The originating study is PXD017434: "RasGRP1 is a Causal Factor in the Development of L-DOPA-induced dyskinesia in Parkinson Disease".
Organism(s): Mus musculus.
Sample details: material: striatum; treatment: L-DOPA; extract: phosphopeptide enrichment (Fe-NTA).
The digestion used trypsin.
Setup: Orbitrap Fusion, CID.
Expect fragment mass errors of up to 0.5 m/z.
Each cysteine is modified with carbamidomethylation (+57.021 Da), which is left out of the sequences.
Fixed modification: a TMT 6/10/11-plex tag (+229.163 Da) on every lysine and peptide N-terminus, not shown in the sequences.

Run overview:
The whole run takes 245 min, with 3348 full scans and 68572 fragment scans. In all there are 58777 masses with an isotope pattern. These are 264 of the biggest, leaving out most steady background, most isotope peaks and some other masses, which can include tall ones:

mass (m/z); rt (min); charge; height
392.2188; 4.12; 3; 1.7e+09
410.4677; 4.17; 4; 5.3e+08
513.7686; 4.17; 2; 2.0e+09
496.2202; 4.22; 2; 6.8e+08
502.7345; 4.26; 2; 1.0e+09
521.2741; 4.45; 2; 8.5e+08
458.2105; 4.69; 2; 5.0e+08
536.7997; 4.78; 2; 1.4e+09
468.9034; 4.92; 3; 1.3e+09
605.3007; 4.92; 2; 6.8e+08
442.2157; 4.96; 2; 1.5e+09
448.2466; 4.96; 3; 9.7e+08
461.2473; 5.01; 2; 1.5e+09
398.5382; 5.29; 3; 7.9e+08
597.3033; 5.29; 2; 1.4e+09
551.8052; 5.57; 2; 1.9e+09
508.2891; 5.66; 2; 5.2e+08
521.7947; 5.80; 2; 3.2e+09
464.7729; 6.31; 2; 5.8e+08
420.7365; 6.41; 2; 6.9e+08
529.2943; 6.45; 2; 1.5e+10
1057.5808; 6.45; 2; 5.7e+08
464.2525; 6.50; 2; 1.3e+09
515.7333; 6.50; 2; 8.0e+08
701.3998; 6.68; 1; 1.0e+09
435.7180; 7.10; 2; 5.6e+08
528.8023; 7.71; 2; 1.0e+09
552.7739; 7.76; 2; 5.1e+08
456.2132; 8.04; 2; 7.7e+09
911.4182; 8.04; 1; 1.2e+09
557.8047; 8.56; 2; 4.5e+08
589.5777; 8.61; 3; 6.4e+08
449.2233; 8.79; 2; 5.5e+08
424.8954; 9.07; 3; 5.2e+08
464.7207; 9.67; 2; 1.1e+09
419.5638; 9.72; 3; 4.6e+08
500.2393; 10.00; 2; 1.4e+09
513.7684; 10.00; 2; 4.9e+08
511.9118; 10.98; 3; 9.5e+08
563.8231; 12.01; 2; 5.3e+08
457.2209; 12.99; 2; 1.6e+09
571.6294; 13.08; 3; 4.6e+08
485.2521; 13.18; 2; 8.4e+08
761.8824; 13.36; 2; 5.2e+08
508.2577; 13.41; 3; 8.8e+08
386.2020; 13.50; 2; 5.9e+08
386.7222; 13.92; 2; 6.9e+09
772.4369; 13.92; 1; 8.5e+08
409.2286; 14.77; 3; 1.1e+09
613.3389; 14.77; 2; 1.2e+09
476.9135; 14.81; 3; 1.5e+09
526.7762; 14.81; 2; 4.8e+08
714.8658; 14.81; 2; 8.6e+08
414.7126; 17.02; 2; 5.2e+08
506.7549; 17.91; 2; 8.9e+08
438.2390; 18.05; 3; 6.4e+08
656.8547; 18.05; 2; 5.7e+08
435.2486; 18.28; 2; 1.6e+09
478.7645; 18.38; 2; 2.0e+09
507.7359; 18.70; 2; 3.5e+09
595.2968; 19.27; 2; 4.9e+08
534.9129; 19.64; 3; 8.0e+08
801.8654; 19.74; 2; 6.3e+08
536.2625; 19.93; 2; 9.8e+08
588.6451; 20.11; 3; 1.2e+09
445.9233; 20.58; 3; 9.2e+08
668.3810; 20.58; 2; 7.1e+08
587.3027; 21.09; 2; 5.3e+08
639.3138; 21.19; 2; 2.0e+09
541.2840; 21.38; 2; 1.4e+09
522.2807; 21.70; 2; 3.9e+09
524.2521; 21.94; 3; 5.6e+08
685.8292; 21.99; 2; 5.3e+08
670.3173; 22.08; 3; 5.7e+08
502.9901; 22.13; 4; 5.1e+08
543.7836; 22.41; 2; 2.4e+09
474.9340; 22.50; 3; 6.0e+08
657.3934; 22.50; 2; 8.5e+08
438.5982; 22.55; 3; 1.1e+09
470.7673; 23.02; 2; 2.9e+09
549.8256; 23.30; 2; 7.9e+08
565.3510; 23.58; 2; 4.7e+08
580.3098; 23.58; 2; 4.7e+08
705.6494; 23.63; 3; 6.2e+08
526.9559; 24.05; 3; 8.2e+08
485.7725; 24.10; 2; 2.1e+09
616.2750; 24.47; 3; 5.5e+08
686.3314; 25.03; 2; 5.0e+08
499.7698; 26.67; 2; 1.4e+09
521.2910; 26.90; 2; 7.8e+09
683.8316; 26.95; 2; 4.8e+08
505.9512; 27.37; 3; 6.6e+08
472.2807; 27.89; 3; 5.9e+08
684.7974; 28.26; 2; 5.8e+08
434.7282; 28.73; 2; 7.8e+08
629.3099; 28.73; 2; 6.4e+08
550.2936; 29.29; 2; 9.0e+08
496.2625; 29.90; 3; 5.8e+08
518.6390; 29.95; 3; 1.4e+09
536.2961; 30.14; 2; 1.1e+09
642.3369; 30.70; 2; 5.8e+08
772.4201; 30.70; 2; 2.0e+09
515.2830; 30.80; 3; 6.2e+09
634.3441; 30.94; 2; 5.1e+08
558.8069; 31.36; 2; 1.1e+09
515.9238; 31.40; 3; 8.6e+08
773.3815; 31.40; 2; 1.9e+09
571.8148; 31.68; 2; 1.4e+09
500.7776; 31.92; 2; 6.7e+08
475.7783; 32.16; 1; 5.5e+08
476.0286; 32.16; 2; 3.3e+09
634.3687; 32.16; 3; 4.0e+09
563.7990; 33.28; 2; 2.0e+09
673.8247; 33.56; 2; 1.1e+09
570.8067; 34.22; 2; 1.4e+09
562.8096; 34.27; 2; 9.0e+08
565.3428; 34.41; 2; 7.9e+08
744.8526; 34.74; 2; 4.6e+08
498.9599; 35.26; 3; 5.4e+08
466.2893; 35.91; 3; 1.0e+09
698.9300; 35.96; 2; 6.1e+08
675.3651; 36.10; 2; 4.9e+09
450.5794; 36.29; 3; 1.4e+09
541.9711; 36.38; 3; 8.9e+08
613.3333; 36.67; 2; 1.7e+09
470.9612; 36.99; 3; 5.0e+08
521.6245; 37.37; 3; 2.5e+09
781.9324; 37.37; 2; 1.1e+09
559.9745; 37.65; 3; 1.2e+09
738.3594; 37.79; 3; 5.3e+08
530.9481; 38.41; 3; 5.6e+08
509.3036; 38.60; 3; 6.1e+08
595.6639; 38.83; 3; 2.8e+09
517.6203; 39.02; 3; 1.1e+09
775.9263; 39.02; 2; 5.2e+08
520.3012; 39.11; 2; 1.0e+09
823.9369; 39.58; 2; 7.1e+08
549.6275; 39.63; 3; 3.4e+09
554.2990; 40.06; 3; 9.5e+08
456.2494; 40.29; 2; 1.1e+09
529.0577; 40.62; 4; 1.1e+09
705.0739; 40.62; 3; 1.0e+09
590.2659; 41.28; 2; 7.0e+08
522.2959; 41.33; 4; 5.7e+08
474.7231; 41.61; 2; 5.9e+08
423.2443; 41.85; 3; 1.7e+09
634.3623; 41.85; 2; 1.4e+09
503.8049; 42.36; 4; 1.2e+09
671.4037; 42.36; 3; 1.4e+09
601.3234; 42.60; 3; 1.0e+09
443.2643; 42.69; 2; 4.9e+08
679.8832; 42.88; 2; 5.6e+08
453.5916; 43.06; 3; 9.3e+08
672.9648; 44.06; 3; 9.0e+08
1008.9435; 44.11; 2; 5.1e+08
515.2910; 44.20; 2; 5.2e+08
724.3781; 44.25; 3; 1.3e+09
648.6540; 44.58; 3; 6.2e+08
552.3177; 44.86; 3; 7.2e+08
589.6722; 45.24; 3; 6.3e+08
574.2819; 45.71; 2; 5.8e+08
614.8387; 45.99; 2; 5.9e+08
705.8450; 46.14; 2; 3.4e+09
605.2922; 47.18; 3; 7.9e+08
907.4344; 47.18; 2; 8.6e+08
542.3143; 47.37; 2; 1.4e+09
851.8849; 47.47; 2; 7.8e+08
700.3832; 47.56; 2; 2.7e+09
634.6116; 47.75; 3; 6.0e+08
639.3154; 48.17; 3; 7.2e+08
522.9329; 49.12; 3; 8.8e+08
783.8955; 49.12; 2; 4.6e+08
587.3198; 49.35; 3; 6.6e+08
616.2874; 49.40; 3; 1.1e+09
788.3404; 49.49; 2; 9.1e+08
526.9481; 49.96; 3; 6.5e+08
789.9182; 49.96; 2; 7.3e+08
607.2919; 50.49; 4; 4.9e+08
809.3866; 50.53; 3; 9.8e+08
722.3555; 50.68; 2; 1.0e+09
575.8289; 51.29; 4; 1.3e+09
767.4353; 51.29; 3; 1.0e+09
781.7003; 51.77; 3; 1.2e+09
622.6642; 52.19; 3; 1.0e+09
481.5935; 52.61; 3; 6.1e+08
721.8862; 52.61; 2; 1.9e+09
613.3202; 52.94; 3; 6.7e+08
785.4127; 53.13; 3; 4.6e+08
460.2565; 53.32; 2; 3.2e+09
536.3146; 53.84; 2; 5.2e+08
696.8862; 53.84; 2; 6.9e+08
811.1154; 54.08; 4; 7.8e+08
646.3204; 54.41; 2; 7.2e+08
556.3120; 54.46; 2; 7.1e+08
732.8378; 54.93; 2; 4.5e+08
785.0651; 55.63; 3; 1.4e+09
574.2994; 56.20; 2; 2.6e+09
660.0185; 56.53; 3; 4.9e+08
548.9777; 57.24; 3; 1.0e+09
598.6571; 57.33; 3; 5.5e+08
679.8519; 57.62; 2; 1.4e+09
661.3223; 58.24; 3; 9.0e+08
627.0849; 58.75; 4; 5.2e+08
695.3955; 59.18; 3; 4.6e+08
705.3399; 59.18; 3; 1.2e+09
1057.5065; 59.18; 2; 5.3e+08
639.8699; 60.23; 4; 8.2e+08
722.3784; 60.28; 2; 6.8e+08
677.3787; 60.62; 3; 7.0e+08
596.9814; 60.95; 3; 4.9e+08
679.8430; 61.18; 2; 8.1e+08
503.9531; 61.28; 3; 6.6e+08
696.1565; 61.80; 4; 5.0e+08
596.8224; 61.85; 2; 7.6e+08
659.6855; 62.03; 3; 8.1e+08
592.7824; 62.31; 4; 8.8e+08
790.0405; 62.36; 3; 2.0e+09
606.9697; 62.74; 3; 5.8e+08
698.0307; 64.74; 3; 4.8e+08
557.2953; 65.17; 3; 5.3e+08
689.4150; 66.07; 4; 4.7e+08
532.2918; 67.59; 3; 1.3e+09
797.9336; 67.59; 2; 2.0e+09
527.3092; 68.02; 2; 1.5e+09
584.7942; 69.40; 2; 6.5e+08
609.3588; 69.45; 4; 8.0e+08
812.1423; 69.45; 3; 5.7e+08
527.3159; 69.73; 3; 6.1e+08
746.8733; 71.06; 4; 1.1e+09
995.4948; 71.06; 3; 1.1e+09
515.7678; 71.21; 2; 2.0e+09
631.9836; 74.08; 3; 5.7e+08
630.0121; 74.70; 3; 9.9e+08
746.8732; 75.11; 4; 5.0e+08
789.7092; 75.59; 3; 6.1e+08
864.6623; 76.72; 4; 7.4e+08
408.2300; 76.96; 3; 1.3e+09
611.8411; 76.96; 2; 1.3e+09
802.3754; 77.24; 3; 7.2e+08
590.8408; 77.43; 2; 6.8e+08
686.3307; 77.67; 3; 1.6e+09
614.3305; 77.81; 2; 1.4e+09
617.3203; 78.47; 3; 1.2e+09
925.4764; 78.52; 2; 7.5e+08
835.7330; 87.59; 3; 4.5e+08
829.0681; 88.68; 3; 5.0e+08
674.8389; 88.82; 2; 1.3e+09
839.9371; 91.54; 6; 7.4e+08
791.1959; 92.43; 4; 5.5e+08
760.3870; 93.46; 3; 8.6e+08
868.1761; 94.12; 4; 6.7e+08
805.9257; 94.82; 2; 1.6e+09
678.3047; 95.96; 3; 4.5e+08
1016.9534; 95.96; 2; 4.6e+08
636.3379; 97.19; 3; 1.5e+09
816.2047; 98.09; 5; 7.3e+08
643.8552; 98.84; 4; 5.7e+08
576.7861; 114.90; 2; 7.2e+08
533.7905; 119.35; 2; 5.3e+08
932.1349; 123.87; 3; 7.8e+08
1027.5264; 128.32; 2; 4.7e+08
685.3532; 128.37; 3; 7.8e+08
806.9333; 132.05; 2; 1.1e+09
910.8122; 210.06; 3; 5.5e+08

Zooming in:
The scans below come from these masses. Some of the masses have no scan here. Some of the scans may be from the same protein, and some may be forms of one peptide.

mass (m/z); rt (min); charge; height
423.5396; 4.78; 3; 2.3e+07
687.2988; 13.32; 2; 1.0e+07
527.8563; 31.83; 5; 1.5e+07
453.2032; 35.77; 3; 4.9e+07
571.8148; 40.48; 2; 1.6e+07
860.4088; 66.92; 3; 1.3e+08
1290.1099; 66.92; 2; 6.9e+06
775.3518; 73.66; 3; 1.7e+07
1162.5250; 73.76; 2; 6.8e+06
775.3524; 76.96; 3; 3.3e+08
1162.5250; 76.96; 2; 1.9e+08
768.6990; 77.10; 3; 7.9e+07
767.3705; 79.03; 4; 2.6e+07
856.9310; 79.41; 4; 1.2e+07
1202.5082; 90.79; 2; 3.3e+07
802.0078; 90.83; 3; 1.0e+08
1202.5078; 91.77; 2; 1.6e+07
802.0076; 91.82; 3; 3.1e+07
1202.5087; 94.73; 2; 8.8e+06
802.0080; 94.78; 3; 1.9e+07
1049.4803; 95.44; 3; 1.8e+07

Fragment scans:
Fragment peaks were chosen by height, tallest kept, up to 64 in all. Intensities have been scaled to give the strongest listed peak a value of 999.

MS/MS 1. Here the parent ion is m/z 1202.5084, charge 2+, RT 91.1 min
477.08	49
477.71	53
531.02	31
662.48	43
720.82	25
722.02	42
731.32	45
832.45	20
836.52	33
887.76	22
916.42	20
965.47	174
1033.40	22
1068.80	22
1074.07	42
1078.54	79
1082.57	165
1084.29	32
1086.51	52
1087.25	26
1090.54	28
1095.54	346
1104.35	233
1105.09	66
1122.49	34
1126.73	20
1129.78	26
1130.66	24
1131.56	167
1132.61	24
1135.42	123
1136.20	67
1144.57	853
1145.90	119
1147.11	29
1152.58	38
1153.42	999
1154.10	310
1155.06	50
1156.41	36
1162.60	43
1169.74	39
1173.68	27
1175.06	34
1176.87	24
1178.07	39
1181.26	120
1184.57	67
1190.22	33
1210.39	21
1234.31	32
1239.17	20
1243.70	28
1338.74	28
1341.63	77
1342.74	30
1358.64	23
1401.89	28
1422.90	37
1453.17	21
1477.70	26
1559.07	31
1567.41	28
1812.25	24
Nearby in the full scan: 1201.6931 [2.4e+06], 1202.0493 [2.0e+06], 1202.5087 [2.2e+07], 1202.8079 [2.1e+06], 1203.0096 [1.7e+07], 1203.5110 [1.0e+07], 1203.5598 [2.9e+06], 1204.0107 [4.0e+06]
Peptide: ESSES(ph)TNTT(ph)IEDEDTK (prob. 35%); or ESSES(ph)TNT(ph)TIEDEDTK (prob. 20%); or ESSESTNT(ph)T(ph)IEDEDTK (prob. 15%); or ESSEST(ph)NTT(ph)IEDEDTK (prob. 5%)
The fragments leave the site open.
Source protein: Calcium/calmodulin-dependent protein kinase type II subunit alpha (Camk2a, P11798), if the peptide is right
Marked peaks under the best match: parent-H3PO4^2+ (1153.42); y6 (965.47); y7 (1078.54); b10-H3PO4 (1341.63); b5-H3PO4 (731.32); b4 (662.48); y5 (836.52); y11-H3PO4 (1477.70); b6-H3PO4 (832.45)

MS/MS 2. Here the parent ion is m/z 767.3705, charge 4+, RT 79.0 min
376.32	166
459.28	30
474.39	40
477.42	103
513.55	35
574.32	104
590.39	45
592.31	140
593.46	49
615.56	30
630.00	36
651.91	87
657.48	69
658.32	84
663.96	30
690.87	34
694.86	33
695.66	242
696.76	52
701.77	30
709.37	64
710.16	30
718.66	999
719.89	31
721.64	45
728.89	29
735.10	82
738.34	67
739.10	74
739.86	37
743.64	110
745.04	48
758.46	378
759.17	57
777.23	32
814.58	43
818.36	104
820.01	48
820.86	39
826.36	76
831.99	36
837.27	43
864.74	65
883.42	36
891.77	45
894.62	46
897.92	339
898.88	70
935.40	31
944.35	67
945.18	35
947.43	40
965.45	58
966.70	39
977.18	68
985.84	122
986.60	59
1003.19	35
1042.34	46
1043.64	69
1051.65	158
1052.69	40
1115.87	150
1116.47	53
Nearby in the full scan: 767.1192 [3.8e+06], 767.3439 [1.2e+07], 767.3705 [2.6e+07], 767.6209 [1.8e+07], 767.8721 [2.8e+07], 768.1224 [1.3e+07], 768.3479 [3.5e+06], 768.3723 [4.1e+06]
Peptide: NDGVKESSES(ph)TNTTIEDEDTK (prob. 30%); or NDGVKESSEST(ph)NTTIEDEDTK (prob. 25%); or NDGVKESS(ph)ESTNTTIEDEDTK (prob. 15%); or NDGVKESSESTNT(ph)TIEDEDTK (prob. 15%)
The fragments leave the site open.
Source protein: Calcium/calmodulin-dependent protein kinase type II subunit alpha (Camk2a, P11798), if the peptide is right
Marked peaks under the best match: y1 (376.32); b15^2+ (1051.65); b16^2+ (1115.87); y3 (592.31); y17^3+ or y5-H2O (818.36); y3-H2O (574.32); y2 (477.42); y6 (965.45); y3 isotope (593.46); y12^2+ (831.99)

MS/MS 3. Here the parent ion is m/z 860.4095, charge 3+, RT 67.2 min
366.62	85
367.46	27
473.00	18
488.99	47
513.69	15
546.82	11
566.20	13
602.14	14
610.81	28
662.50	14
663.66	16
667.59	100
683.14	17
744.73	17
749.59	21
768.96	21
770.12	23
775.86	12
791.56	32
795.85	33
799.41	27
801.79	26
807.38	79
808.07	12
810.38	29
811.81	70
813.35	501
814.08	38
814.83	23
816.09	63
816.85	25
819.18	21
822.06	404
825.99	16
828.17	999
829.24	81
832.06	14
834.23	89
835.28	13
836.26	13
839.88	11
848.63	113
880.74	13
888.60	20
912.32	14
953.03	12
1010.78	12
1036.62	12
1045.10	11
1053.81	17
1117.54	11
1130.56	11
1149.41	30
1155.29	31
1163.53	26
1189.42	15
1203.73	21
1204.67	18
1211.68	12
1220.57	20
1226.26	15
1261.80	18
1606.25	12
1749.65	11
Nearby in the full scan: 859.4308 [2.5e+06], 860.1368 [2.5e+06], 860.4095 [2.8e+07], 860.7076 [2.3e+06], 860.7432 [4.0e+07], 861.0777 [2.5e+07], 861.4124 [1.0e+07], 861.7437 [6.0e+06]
Peptide: ESSES(ph)TNTTIEDEDTKVR (prob. 25%); or ESSESTNT(ph)TIEDEDTKVR (prob. 20%); or ESSEST(ph)NTTIEDEDTKVR (prob. 20%); or ESS(ph)ESTNTTIEDEDTKVR (prob. 10%)
The fragments leave the site open.
Source protein: Calcium/calmodulin-dependent protein kinase type II subunit alpha (Camk2a, P11798), if the peptide is right
Marked peaks under the best match: parent-H3PO4^3+ (828.17); y9^2+ (667.59); y4^2+ or b5-H3PO4^2+ (366.62); y6^2+ (488.99); y8^2+ (610.81)

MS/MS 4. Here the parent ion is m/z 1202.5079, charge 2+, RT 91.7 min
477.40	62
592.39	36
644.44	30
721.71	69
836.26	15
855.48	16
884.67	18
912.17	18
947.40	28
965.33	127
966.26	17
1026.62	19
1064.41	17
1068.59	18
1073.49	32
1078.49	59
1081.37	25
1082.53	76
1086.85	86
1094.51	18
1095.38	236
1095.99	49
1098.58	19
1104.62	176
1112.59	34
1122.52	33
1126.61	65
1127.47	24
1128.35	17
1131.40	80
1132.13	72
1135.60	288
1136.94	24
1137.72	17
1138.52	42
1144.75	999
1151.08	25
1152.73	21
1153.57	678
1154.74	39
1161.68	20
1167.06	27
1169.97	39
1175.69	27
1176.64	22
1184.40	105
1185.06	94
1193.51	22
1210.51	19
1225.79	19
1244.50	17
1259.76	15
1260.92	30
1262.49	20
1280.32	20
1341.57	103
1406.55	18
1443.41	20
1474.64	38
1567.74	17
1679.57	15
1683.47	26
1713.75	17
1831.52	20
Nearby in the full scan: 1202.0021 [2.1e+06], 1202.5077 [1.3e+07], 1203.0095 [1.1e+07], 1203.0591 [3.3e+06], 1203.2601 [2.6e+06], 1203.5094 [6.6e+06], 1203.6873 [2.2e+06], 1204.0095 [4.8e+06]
Peptide: ESS(ph)ESTNTT(ph)IEDEDTK (prob. 15%); or ES(ph)SESTNTT(ph)IEDEDTK (prob. 15%); or ES(ph)SES(ph)TNTTIEDEDTK (prob. 10%); or ESS(ph)ES(ph)TNTTIEDEDTK (prob. 10%)
The fragments leave the site open.
Source protein: Calcium/calmodulin-dependent protein kinase type II subunit alpha (Camk2a, P11798), if the peptide is right
Marked peaks under the best match: parent-H3PO4^2+ (1153.57); y6 (965.33); b10-H3PO4 (1341.57); y2 (477.40); y7 (1078.49); y10 (1474.64); y3 (592.39); b4-H3PO4 (644.44); y6-H2O (947.40); b12 (1683.47); parent-H2O^2+ (1193.51); y8-H3PO4 (1161.68); y9-H3PO4 (1262.49); y6 isotope (966.26)

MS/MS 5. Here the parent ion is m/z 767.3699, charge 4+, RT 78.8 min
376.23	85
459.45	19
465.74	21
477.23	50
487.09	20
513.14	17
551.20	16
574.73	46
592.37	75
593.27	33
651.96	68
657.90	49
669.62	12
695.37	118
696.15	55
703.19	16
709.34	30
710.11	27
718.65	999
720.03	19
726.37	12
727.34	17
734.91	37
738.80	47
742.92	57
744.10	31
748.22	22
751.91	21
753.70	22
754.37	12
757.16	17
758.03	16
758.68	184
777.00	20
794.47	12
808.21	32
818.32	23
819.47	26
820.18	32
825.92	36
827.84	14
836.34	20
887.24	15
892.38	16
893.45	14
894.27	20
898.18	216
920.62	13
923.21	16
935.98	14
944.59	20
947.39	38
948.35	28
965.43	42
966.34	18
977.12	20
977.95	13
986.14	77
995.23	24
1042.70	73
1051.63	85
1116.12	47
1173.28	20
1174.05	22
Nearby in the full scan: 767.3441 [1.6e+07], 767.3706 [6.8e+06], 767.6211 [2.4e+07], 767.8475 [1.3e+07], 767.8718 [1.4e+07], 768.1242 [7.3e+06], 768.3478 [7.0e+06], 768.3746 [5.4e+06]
Peptide: NDGVKESS(ph)ESTNTTIEDEDTK (prob. 35%); or NDGVKES(ph)SESTNTTIEDEDTK (prob. 35%); or NDGVKESSES(ph)TNTTIEDEDTK (prob. 15%); or NDGVKESSEST(ph)NTTIEDEDTK (prob. 5%)
The fragments leave the site open.
Source protein: Calcium/calmodulin-dependent protein kinase type II subunit alpha (Camk2a, P11798)
Marked peaks under the best match: y1 (376.23); b15^2+ (1051.63); y3 (592.37); y2 (477.23); b16^2+ (1116.12); y6 (965.43); y6-H2O (947.39); y3 isotope (593.27); y6-H2O isotope (948.35); b14^2+ (995.23); y6 isotope (966.34)

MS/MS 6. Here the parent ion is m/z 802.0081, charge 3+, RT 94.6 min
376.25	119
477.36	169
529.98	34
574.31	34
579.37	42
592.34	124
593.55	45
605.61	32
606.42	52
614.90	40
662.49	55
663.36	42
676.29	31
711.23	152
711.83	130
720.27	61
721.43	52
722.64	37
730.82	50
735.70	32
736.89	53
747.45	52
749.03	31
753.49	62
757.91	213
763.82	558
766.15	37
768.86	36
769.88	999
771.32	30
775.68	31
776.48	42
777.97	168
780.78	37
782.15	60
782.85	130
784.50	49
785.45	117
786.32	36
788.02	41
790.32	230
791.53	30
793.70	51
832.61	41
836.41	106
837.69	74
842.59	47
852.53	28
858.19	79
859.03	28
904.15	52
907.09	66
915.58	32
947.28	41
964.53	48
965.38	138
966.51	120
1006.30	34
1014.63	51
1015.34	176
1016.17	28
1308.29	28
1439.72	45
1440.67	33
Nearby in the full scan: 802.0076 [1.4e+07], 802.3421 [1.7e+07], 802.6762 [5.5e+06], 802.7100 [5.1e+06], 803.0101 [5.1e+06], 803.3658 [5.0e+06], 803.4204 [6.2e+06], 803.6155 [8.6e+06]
Peptide: ESSEST(ph)NT(ph)TIEDEDTK (prob. 20%); or ESSES(ph)TNT(ph)TIEDEDTK (prob. 15%); or ESSESTNT(ph)T(ph)IEDEDTK (prob. 10%); or ESSES(ph)T(ph)NTTIEDEDTK (prob. 5%)
The fragments leave the site open.
Source protein: Calcium/calmodulin-dependent protein kinase type II subunit alpha (Camk2a, P11798), if the peptide is right
Marked peaks under the best match: b15^2+ (1015.34); y2 (477.36); b10-H2O^2+ (711.23); y6 (965.38); y3 (592.34); y1 (376.25); y5 (836.41); b10^2+ (720.27); b14^2+ (964.53); b9-H3PO4^2+ (614.90); y3-H2O (574.31); b14-H3PO4^2+ (915.58)

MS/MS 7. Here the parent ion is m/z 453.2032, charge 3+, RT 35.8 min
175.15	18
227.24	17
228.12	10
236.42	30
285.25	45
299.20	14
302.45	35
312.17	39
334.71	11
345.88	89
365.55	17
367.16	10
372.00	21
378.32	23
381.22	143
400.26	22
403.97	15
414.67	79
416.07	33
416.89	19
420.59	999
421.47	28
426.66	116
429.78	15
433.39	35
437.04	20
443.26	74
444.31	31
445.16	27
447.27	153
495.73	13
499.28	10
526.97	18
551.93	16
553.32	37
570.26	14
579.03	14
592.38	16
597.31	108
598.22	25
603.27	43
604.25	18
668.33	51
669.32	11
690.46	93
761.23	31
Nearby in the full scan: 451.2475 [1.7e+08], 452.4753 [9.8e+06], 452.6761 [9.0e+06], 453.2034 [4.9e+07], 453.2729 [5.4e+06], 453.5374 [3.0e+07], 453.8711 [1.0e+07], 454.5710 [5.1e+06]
Peptide: S(ph)TVASCMHR (prob. 80%); or ST(ph)VASCMHR (prob. 15%)
The fragments leave the site open.
Source protein: Calcium/calmodulin-dependent protein kinase type II subunit alpha (Camk2a, P11798)
Marked peaks under the best match: parent-H3PO4^3+ (420.59); parent-H2O^3+ (447.27); y6^2+ (381.22); b3 (597.31); y5 (690.46); y5^2+ (345.88); y3 (443.26); b4 (668.33); y4 (603.27); y2 (312.17); y6 (761.23); b3 isotope (598.22); b5^2+ (378.32); b2-H3PO4 (400.26); y4 isotope (604.25); b4 isotope (669.32)

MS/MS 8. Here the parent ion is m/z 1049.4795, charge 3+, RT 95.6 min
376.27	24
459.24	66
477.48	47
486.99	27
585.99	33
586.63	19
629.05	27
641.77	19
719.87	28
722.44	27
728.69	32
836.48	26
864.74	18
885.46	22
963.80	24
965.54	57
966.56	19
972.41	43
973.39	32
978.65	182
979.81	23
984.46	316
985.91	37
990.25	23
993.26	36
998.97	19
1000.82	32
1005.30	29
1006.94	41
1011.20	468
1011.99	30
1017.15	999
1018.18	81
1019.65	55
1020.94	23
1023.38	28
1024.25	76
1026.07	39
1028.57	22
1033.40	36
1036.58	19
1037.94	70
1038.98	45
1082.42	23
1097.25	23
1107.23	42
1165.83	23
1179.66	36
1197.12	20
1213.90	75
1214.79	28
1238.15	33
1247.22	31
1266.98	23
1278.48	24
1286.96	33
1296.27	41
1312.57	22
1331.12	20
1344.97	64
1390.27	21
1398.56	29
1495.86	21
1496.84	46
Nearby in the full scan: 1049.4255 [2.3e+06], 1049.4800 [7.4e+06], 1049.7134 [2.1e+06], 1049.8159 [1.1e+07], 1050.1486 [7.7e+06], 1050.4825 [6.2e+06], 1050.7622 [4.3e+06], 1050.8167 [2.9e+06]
Peptide: NDGVKES(ph)SES(ph)TNTTIEDEDTK (prob. 20%); or NDGVKESS(ph)ES(ph)TNTTIEDEDTK (prob. 20%); or NDGVKES(ph)S(ph)ESTNTTIEDEDTK (prob. 15%); or NDGVKES(ph)SEST(ph)NTTIEDEDTK (prob. 5%)
The fragments leave the site open.
Source protein: Calcium/calmodulin-dependent protein kinase type II subunit alpha (Camk2a, P11798), if the peptide is right
Marked peaks under the best match: parent-H3PO4^3+ (1017.15); b13^2+ (984.46); b2 (459.24); y6 (965.54); y2 (477.48); b16-H3PO4^2+ (1107.23); y8 (1179.66); b7-H3PO4^2+ (585.99); y15^2+ (1023.38); b5^2+ (486.99); y5 (836.48); y1 (376.27); y11 (1495.86); y6 isotope (966.56)

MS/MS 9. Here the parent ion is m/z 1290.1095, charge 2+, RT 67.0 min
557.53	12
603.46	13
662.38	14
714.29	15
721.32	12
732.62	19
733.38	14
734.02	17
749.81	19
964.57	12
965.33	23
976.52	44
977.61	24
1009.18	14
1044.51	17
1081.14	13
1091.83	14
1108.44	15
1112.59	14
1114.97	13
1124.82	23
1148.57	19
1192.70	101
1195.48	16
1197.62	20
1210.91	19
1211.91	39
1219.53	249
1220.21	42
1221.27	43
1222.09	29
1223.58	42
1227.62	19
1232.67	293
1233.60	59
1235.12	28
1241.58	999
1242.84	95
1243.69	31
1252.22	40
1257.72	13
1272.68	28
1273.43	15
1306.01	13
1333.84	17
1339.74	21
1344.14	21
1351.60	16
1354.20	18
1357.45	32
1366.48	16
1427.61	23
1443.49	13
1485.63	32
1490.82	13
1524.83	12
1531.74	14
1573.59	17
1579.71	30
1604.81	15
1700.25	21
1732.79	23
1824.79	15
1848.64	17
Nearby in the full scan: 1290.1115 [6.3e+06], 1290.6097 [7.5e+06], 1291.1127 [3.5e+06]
Peptide: ESSESTNTT(ph)IEDEDTKVR (prob. 30%); or ESSESTNT(ph)TIEDEDTKVR (prob. 20%); or ESSES(ph)TNTTIEDEDTKVR (prob. 20%); or ESSEST(ph)NTTIEDEDTKVR (prob. 20%)
The fragments leave the site open.
Source protein: Calcium/calmodulin-dependent protein kinase type II subunit alpha (Camk2a, P11798)
Marked peaks under the best match: parent-H3PO4^2+ (1241.58); y6 (976.52); y6 isotope (977.61); b9-H3PO4 (1148.57)

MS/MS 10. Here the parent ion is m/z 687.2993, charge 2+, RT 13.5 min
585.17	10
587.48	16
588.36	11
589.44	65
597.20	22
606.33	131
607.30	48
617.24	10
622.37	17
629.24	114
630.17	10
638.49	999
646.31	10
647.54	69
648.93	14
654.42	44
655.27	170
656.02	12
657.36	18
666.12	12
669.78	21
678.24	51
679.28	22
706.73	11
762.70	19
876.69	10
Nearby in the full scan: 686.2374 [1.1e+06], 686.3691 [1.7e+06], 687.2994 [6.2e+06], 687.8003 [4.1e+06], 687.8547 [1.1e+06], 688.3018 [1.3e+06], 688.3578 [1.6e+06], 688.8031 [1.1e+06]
Peptide: S(ph)TVASCM(ox)HR (prob. 40%); or STVAS(ph)CM(ox)HR (prob. 35%); or ST(ph)VASCM(ox)HR (prob. 20%)
The fragments leave the site open.
Source protein: Calcium/calmodulin-dependent protein kinase type II subunit alpha (Camk2a, P11798)
Marked peaks under the best match: parent-H3PO4^2+ (638.49); parent-H2O^2+ (678.24); b3 (597.20); b5-H3PO4 (657.36)

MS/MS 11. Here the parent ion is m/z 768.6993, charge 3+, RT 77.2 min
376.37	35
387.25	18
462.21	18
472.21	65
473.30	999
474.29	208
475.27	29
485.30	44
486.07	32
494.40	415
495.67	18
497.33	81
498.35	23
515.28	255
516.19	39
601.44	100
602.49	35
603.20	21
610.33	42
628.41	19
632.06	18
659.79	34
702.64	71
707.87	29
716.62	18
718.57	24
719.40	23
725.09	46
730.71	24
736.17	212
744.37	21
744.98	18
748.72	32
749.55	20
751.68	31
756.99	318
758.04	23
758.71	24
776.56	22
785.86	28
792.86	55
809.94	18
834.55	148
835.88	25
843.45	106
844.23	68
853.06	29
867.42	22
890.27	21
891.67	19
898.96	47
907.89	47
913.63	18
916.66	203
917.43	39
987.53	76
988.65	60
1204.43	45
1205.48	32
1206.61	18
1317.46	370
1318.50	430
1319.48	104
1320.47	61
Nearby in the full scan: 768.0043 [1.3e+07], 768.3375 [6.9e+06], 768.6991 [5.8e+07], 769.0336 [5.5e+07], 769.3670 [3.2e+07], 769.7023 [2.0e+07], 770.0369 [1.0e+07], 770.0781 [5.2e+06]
Peptide: TQSSS(ph)CEDLPSTTQPK (prob. 35%); or TQSS(ph)SCEDLPSTTQPK (prob. 30%); or TQS(ph)SSCEDLPSTTQPK (prob. 20%); or T(ph)QSSSCEDLPSTTQPK (prob. 5%)
The fragments leave the site open.
Source protein: Isoform 3 of Peripheral plasma membrane protein CASK (Cask, O70589-3)
Marked peaks under the best match: y2 (473.30); y7^2+ (494.40); b9 (1317.46); parent-H3PO4^3+ (736.17); y2 isotope (474.29); b14^2+ (916.66); b13-H2O^2+ (843.45); y3 (601.44); b12-H2O^2+ (792.86); b8 (1204.43); b9-H3PO4^2+ (610.33); y1 (376.37); y3 isotope (602.49); b8 isotope (1205.48); b10^2+ (707.87); b14-H3PO4^2+ (867.42)

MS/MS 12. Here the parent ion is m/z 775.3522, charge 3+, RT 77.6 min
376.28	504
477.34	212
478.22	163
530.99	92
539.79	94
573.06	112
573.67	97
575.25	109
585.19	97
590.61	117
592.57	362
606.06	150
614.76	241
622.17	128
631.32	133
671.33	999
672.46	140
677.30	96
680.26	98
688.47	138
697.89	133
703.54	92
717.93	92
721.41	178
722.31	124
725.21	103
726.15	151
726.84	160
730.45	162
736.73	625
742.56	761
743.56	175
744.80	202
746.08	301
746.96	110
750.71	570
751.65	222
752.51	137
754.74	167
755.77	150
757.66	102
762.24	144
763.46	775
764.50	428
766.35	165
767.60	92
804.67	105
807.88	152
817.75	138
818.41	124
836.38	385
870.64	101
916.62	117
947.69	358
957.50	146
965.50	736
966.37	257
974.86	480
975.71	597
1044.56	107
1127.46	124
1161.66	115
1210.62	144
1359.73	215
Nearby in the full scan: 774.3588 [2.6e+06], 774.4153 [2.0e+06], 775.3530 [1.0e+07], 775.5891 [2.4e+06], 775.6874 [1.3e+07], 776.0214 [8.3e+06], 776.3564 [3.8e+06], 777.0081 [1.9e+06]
Peptide: ES(ph)SESTNTTIEDEDTK (prob. 40%); or ESS(ph)ESTNTTIEDEDTK (prob. 40%); or ESSES(ph)TNTTIEDEDTK (prob. 15%)
The fragments leave the site open.
Source protein: Calcium/calmodulin-dependent protein kinase type II subunit alpha (Camk2a, P11798)
Marked peaks under the best match: b10-H2O^2+ (671.33); parent-H3PO4^3+ (742.56); y6 (965.50); y1 (376.28); b15^2+ (974.86); y5 (836.38); y3 (592.57); y6 isotope (966.37); b9-H2O^2+ (614.76); b10 (1359.73); y2 (477.34); b11^2+ (744.80); y4 (721.41); y10^2+ (697.89); b10-H3PO4^2+ (631.32); b8-H2O (1127.46); y8^2+ (590.61); y8-H2O (1161.66); b9-H3PO4^2+ or y3-NH3 (575.25); b7 (1044.56); b10^2+ (680.26); a3 (585.19); y7^2+ (539.79)

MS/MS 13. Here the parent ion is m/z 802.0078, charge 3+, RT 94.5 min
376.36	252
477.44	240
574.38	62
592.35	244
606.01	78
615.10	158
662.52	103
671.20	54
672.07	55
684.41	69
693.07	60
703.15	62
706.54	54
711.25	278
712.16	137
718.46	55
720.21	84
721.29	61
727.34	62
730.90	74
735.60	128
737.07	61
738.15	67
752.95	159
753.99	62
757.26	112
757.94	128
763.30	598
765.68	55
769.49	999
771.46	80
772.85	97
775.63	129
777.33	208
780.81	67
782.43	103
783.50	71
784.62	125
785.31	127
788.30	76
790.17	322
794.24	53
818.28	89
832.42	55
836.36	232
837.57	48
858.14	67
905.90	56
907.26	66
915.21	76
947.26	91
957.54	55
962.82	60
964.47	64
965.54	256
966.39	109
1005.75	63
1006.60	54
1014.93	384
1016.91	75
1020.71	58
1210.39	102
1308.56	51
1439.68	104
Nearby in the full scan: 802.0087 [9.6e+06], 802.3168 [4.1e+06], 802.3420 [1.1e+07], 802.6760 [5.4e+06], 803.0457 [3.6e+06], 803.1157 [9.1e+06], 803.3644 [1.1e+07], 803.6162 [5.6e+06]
Peptide: ESSES(ph)TNT(ph)TIEDEDTK (prob. 25%); or ESS(ph)ESTNT(ph)TIEDEDTK (prob. 15%); or ES(ph)SESTNT(ph)TIEDEDTK (prob. 15%); or ESSESTNT(ph)T(ph)IEDEDTK (prob. 5%)
The fragments leave the site open.
Source protein: Calcium/calmodulin-dependent protein kinase type II subunit alpha (Camk2a, P11798), if the peptide is right
Marked peaks under the best match: parent-H3PO4^3+ (769.49); b15^2+ (1014.93); y6 (965.54); y1 (376.36); y3 (592.35); y2 (477.44); y5 (836.36); b9-H3PO4^2+ (615.10); y6 isotope (966.39); b10 (1439.68); b4 (662.52); b10^2+ (720.21); b13-H3PO4^2+ (858.14); y10^2+ (738.15); b14^2+ (964.47); y3-H2O (574.38); b6-H3PO4 (832.42); b9-H2O (1308.56)

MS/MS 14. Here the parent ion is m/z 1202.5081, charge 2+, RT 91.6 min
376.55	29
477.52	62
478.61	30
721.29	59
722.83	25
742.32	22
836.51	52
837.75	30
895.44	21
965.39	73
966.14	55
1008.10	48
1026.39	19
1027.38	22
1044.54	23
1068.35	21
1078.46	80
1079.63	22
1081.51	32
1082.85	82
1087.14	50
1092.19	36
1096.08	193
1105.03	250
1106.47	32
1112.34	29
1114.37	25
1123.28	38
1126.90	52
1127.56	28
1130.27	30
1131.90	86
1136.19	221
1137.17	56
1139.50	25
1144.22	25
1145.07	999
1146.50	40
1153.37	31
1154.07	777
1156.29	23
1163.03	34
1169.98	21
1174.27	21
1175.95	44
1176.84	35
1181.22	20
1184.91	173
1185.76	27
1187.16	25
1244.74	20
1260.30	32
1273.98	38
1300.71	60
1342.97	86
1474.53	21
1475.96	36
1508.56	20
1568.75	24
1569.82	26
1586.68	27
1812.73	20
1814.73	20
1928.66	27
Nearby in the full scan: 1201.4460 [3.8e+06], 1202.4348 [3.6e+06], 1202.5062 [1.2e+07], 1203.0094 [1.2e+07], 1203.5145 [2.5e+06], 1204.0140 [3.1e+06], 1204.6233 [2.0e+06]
Peptide: ES(ph)SESTNTT(ph)IEDEDTK (prob. 20%); or ESS(ph)ESTNTT(ph)IEDEDTK (prob. 20%); or ES(ph)SESTNT(ph)TIEDEDTK (prob. 15%); or ESS(ph)ESTNT(ph)TIEDEDTK (prob. 15%)
The fragments leave the site open.
Source protein: Calcium/calmodulin-dependent protein kinase type II subunit alpha (Camk2a, P11798), if the peptide is right
Marked peaks under the best match: b8 (1145.07); y7 (1078.46); y6 (965.39); y4 (721.29); y5 (836.51); b8-H2O (1127.56); b4 (742.32); y7 isotope (1079.63); b7-NH3 (1027.38); y10 (1474.53); b13 (1812.73); b7-H2O (1026.39)

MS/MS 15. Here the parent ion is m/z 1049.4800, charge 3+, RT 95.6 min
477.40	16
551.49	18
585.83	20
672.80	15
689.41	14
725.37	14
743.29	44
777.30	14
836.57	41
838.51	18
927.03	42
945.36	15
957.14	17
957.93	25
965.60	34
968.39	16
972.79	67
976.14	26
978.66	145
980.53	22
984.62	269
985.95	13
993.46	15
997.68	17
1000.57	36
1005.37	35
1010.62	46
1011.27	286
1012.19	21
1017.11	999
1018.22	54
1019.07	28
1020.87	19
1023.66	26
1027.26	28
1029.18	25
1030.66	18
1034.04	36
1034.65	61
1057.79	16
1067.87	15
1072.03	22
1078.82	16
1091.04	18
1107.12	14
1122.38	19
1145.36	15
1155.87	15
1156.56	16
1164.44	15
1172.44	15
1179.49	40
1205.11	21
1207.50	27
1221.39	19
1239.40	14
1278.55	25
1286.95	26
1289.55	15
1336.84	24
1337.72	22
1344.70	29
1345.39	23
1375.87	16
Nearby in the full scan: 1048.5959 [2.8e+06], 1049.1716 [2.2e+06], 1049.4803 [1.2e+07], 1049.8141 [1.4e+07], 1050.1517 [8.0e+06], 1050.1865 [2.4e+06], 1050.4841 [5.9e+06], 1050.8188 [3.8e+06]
Peptide: NDGVKES(ph)S(ph)ESTNTTIEDEDTK (prob. 35%); or NDGVKES(ph)SES(ph)TNTTIEDEDTK (prob. 30%); or NDGVKESS(ph)ES(ph)TNTTIEDEDTK (prob. 15%); or NDGVKES(ph)SEST(ph)NTTIEDEDTK (prob. 5%)
The fragments leave the site open.
Source protein: Calcium/calmodulin-dependent protein kinase type II subunit alpha (Camk2a, P11798)
Marked peaks under the best match: parent-H3PO4^3+ (1017.11); b13^2+ (984.62); b5 (972.79); y5 (836.57); y6 (965.60); y19^2+ (1344.70); y15^2+ (1023.66); b19-H3PO4^2+ (1286.95)

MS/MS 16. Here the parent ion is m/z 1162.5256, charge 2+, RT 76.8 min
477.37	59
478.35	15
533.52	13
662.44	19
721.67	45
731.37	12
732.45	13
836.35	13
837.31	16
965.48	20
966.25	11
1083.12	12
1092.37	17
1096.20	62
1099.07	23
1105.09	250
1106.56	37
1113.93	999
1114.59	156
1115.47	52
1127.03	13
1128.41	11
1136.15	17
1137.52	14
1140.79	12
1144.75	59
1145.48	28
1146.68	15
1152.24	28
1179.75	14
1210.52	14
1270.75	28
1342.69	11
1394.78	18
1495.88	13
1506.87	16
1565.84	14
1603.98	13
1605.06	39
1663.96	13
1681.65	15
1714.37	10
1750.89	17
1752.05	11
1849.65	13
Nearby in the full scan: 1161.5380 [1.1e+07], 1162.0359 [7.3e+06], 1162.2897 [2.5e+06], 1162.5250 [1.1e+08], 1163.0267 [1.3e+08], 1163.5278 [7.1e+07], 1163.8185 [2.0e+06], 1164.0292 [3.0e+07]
Peptide: ESSES(ph)TNTTIEDEDTK (prob. 70%); or ESSEST(ph)NTTIEDEDTK (prob. 15%)
The fragments leave the site open.
Source protein: Calcium/calmodulin-dependent protein kinase type II subunit alpha (Camk2a, P11798)
Marked peaks under the best match: parent-H3PO4^2+ (1113.93); y2 (477.37); b8 (1145.48); y6 (965.48); y2 isotope (478.35); b5-H3PO4 (731.37)

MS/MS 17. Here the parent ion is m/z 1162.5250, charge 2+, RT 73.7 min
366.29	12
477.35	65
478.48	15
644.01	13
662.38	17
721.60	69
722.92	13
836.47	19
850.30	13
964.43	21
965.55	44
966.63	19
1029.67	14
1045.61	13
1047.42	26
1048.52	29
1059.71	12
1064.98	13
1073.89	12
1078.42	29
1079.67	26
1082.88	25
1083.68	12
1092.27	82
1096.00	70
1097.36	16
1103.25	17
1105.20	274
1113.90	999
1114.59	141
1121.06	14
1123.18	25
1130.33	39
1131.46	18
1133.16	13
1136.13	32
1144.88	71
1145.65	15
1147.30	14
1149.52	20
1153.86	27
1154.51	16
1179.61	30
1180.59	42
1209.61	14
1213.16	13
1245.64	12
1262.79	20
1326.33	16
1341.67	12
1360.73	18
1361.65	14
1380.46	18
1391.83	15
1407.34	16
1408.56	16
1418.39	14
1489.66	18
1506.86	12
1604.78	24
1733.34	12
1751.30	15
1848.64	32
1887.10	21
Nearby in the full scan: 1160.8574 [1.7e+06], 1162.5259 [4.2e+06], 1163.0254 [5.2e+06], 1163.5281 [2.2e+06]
Peptide: ESSESTNT(ph)TIEDEDTK (prob. 95%)
Source protein: Calcium/calmodulin-dependent protein kinase type II subunit alpha (Camk2a, P11798)
Marked peaks: parent-H3PO4^2+ (1113.90); y4 (721.60); y2 (477.35); y6 (965.55); y8 (1179.61); y7 (1078.42); b8-H3PO4 (1047.42); b7 (964.43); y9-H3PO4 (1262.79); y5 (836.47); y6 isotope (966.63); y2 isotope (478.48)

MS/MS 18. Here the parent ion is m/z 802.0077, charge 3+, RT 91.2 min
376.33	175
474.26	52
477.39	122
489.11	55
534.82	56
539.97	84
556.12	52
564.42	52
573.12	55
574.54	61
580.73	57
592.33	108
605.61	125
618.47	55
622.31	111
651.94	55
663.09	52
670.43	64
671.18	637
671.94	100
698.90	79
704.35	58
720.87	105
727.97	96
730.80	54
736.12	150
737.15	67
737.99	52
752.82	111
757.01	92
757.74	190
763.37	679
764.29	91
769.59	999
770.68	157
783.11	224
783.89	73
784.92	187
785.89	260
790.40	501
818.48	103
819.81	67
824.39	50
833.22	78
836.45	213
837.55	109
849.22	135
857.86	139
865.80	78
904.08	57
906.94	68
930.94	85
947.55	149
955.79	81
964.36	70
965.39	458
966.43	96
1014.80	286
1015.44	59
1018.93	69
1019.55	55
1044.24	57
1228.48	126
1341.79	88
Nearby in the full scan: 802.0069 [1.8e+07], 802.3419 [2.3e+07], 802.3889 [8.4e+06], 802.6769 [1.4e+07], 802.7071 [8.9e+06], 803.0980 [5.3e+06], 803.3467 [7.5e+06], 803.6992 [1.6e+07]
Peptide: ESS(ph)ESTNT(ph)TIEDEDTK (prob. 10%); or ESSES(ph)TNT(ph)TIEDEDTK (prob. 10%); or ESS(ph)ES(ph)TNTTIEDEDTK (prob. 10%); or ESS(ph)ESTNTT(ph)IEDEDTK (prob. 10%)
The fragments leave the site open.
Source protein: Calcium/calmodulin-dependent protein kinase type II subunit alpha (Camk2a, P11798), if the peptide is right
Marked peaks under the best match: parent-H3PO4^3+ (769.59); b10-H3PO4^2+ (671.18); y6 (965.39); y12-H3PO4^2+ (783.11); y5 (836.45); b11^2+ (784.92); y1 (376.33); b11-H3PO4^2+ (736.12); y6-H2O (947.55); b13-H3PO4^2+ (857.86); b9-H3PO4 (1228.48); y2 (477.39); y5 isotope (837.55); y3 (592.33); y5-H2O (818.48); y6 isotope (966.43); y14-H3PO4^2+ (930.94); y7^2+ (539.97); b14^2+ (964.36); b13^2+ (906.94); y4-NH3 (704.35); b8-H3PO4^2+ (564.42)

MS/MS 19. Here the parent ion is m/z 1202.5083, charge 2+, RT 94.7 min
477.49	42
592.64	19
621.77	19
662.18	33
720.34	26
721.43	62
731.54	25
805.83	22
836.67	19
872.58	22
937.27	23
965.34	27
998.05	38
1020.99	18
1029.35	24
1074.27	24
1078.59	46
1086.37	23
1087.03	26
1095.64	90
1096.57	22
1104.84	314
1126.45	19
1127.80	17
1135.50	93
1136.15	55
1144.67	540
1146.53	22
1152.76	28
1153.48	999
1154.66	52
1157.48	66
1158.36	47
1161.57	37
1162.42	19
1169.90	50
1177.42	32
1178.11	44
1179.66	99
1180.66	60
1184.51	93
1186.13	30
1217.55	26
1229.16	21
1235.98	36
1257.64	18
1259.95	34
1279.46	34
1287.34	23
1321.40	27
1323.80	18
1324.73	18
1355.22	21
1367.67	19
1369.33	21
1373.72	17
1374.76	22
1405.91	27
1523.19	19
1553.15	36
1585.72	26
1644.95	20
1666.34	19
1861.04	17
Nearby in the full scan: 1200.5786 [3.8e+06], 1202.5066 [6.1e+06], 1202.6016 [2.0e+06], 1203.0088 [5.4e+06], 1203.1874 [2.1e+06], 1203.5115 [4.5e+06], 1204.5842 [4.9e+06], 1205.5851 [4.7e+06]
Peptide: ESSES(ph)T(ph)NTTIEDEDTK (prob. 40%); or ESSES(ph)TNT(ph)TIEDEDTK (prob. 30%); or ESSEST(ph)NT(ph)TIEDEDTK (prob. 10%)
The fragments leave the site open.
Source protein: Calcium/calmodulin-dependent protein kinase type II subunit alpha (Camk2a, P11798), if the peptide is right
Marked peaks under the best match: parent-H3PO4^2+ (1153.48); y8 (1179.66); y4 (721.43); y8 isotope (1180.66); y7 (1078.59); y2 (477.49); y8-H2O (1161.57); b12-H3PO4 (1585.72); b5-H3PO4 (731.54); y8-H2O isotope (1162.42)

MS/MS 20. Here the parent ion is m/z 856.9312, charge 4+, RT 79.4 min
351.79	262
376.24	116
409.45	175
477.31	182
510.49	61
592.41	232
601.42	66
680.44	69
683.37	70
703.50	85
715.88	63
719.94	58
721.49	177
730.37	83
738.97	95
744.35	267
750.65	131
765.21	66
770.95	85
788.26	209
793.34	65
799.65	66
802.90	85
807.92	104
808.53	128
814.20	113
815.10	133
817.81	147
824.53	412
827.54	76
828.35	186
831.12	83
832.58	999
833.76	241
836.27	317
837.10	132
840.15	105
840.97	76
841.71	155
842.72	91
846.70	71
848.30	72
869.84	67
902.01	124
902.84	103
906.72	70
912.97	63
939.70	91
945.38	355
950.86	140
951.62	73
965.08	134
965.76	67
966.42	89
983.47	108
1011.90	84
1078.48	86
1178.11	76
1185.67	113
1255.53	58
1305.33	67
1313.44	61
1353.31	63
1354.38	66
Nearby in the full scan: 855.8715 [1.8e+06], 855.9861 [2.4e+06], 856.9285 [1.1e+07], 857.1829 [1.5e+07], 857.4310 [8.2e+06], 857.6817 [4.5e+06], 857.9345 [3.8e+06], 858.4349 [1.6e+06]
Relative to scan 17, the neutral mass is about 1100.66 Da heavier. The peaks in common include scan 17's y2, y4, y5 and y7.
Peptide: KN(deam)DGVKESSESTNTT(ph)IEDEDTK (prob. 65%); or KNDGVKESS(ph)ESTNTTIEDEDTK selected as M+1 (prob. 10%); or KNDGVKES(ph)SESTNTTIEDEDTK selected as M+1 (prob. 5%)
Source protein: Calcium/calmodulin-dependent protein kinase type II subunit alpha (Camk2a, P11798)
Marked peaks under the best match: parent-H3PO4^4+ (832.58); b19^3+ (945.38); y5 (836.27); b2^2+ (351.79); y3 (592.41); y11^2+ or b16-H3PO4^3+ (788.26); y2 (477.31); y4 (721.49); b3^2+ (409.45); y5 isotope (837.10); y1 (376.24); y15^2+ (983.47); y7 (1078.48); b7^2+ (730.37); y20-H3PO4^2+ (1313.44); y19-H3PO4^2+ (1255.53)

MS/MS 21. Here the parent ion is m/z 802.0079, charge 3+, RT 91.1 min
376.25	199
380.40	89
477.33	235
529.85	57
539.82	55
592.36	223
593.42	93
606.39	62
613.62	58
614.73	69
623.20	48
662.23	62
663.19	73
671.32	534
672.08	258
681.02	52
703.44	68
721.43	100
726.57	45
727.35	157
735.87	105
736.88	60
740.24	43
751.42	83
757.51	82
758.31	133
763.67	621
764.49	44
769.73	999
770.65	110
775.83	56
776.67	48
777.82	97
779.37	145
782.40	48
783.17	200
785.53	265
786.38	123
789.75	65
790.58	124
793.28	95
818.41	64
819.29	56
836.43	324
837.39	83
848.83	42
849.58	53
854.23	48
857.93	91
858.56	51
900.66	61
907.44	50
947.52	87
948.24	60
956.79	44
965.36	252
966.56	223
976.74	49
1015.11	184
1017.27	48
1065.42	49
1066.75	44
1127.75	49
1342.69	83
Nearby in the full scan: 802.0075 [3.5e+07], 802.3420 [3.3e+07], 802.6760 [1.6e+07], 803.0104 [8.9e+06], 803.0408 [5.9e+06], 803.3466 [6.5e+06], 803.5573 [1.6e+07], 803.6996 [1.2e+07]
Peptide: ESSES(ph)TNT(ph)TIEDEDTK (prob. 15%); or ESSES(ph)T(ph)NTTIEDEDTK (prob. 10%); or ESSES(ph)TNTT(ph)IEDEDTK (prob. 10%); or ESSEST(ph)NT(ph)TIEDEDTK (prob. 10%)
The fragments leave the site open.
Source protein: Calcium/calmodulin-dependent protein kinase type II subunit alpha (Camk2a, P11798), if the peptide is right
Marked peaks under the best match: parent-H3PO4^3+ (769.73); b10-H3PO4^2+ (671.32); y5 (836.43); y6 (965.36); y2 (477.33); y3 (592.36); y1 (376.25); b15^2+ (1015.11); y11-H2O^2+ (779.37); b11-H3PO4^2+ (735.87); y4 (721.43); b12-H3PO4^2+ (793.28); y3 isotope (593.42); b13-H3PO4^2+ (857.93); y6-H2O (947.52); y5 isotope (837.39); b9-H3PO4^2+ (614.73); y4-H2O (703.44); y5-H2O (818.41); b4 (662.23); b11-H2O^2+ (775.83); y7^2+ (539.82); y9^2+ (681.02)

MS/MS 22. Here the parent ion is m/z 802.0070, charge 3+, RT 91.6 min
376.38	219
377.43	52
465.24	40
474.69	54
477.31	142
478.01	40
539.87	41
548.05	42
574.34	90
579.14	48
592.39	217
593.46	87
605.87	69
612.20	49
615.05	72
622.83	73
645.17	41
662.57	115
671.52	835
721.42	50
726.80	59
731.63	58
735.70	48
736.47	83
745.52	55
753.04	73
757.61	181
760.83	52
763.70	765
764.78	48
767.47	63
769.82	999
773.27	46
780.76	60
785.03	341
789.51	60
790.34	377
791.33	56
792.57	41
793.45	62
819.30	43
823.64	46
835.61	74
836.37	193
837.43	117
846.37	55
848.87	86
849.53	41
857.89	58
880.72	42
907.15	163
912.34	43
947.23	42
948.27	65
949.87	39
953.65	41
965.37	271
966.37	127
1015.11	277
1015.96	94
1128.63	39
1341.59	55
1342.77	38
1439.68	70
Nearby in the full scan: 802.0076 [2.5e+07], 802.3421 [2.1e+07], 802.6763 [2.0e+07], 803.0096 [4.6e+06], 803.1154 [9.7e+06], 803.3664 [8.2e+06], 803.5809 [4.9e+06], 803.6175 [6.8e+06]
Peptide: ESSES(ph)TNT(ph)TIEDEDTK (prob. 20%); or ES(ph)SESTNT(ph)TIEDEDTK (prob. 10%); or ESS(ph)ESTNT(ph)TIEDEDTK (prob. 10%); or ESSES(ph)T(ph)NTTIEDEDTK (prob. 10%)
The fragments leave the site open.
Source protein: Calcium/calmodulin-dependent protein kinase type II subunit alpha (Camk2a, P11798), if the peptide is right
Marked peaks under the best match: parent-H3PO4^3+ (769.82); b10-H3PO4^2+ (671.52); b11^2+ (785.03); b15^2+ (1015.11); y6 (965.37); y1 (376.38); y3 (592.39); y5 (836.37); b13^2+ (907.15); y2 (477.31); y6 isotope (966.37); y5 isotope (837.43); b4 (662.57); y3-H2O (574.34); y3 isotope (593.46); b9-H3PO4^2+ (615.05); b10 (1439.68); b12-H3PO4^2+ (793.45); b13-H3PO4^2+ (857.89); b10-H3PO4 (1341.59); y1 isotope (377.43); y4 (721.42); b6-H2O (912.34); y7^2+ (539.87); b10-H3PO4 isotope (1342.77)

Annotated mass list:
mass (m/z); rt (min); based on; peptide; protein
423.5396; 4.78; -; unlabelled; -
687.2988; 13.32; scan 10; S(ph)TVASCM(ox)HR (site uncertain); Camk2a
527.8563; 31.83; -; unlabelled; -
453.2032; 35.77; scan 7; S(ph)TVASCMHR (site uncertain); Camk2a
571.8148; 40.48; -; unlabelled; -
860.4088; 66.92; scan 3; ESSES(ph)TNTTIEDEDTKVR (only a guess); Camk2a, if the peptide is right
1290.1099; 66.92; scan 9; ESSESTNTT(ph)IEDEDTKVR (site uncertain); Camk2a
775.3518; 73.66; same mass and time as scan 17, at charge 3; ESSESTNT(ph)TIEDEDTK; Camk2a
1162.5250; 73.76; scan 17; ESSESTNT(ph)TIEDEDTK; Camk2a
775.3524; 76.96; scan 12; ES(ph)SESTNTTIEDEDTK (site uncertain); Camk2a
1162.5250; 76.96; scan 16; ESSES(ph)TNTTIEDEDTK (site uncertain); Camk2a
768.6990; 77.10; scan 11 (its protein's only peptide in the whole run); TQSSS(ph)CEDLPSTTQPK (site uncertain); Cask (rests on one peptide)
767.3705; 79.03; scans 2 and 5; NDGVKESS(ph)ESTNTTIEDEDTK (site uncertain); Camk2a
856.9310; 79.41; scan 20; KN(deam)DGVKESSESTNTT(ph)IEDEDTK (modification uncertain); Camk2a
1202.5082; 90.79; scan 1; ESSES(ph)TNTT(ph)IEDEDTK (only a guess); Camk2a, if the peptide is right
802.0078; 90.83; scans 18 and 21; ESSES(ph)TNT(ph)TIEDEDTK (only a guess); Camk2a, if the peptide is right
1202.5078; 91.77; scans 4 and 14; ES(ph)SESTNTT(ph)IEDEDTK (only a guess); Camk2a, if the peptide is right
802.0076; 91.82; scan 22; ESSES(ph)TNT(ph)TIEDEDTK (only a guess); Camk2a, if the peptide is right
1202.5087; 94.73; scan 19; ESSES(ph)T(ph)NTTIEDEDTK (only a guess); Camk2a, if the peptide is right
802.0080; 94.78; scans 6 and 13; ESSES(ph)TNT(ph)TIEDEDTK (only a guess); Camk2a, if the peptide is right
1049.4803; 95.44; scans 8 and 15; NDGVKES(ph)S(ph)ESTNTTIEDEDTK (site uncertain); Camk2a

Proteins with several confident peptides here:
- Scans 5, 7, 9, 10, 12, 15, 16, 17 and 20: 5 peptides of Calcium/calmodulin-dependent protein kinase type II subunit alpha (Camk2a, P11798). These scans cover residues 275-283 and 323-346 of its 478 residues. Scans 1, 2, 3, 4, 6, 8, 13, 14, 18, 19, 21 and 22 may belong here too.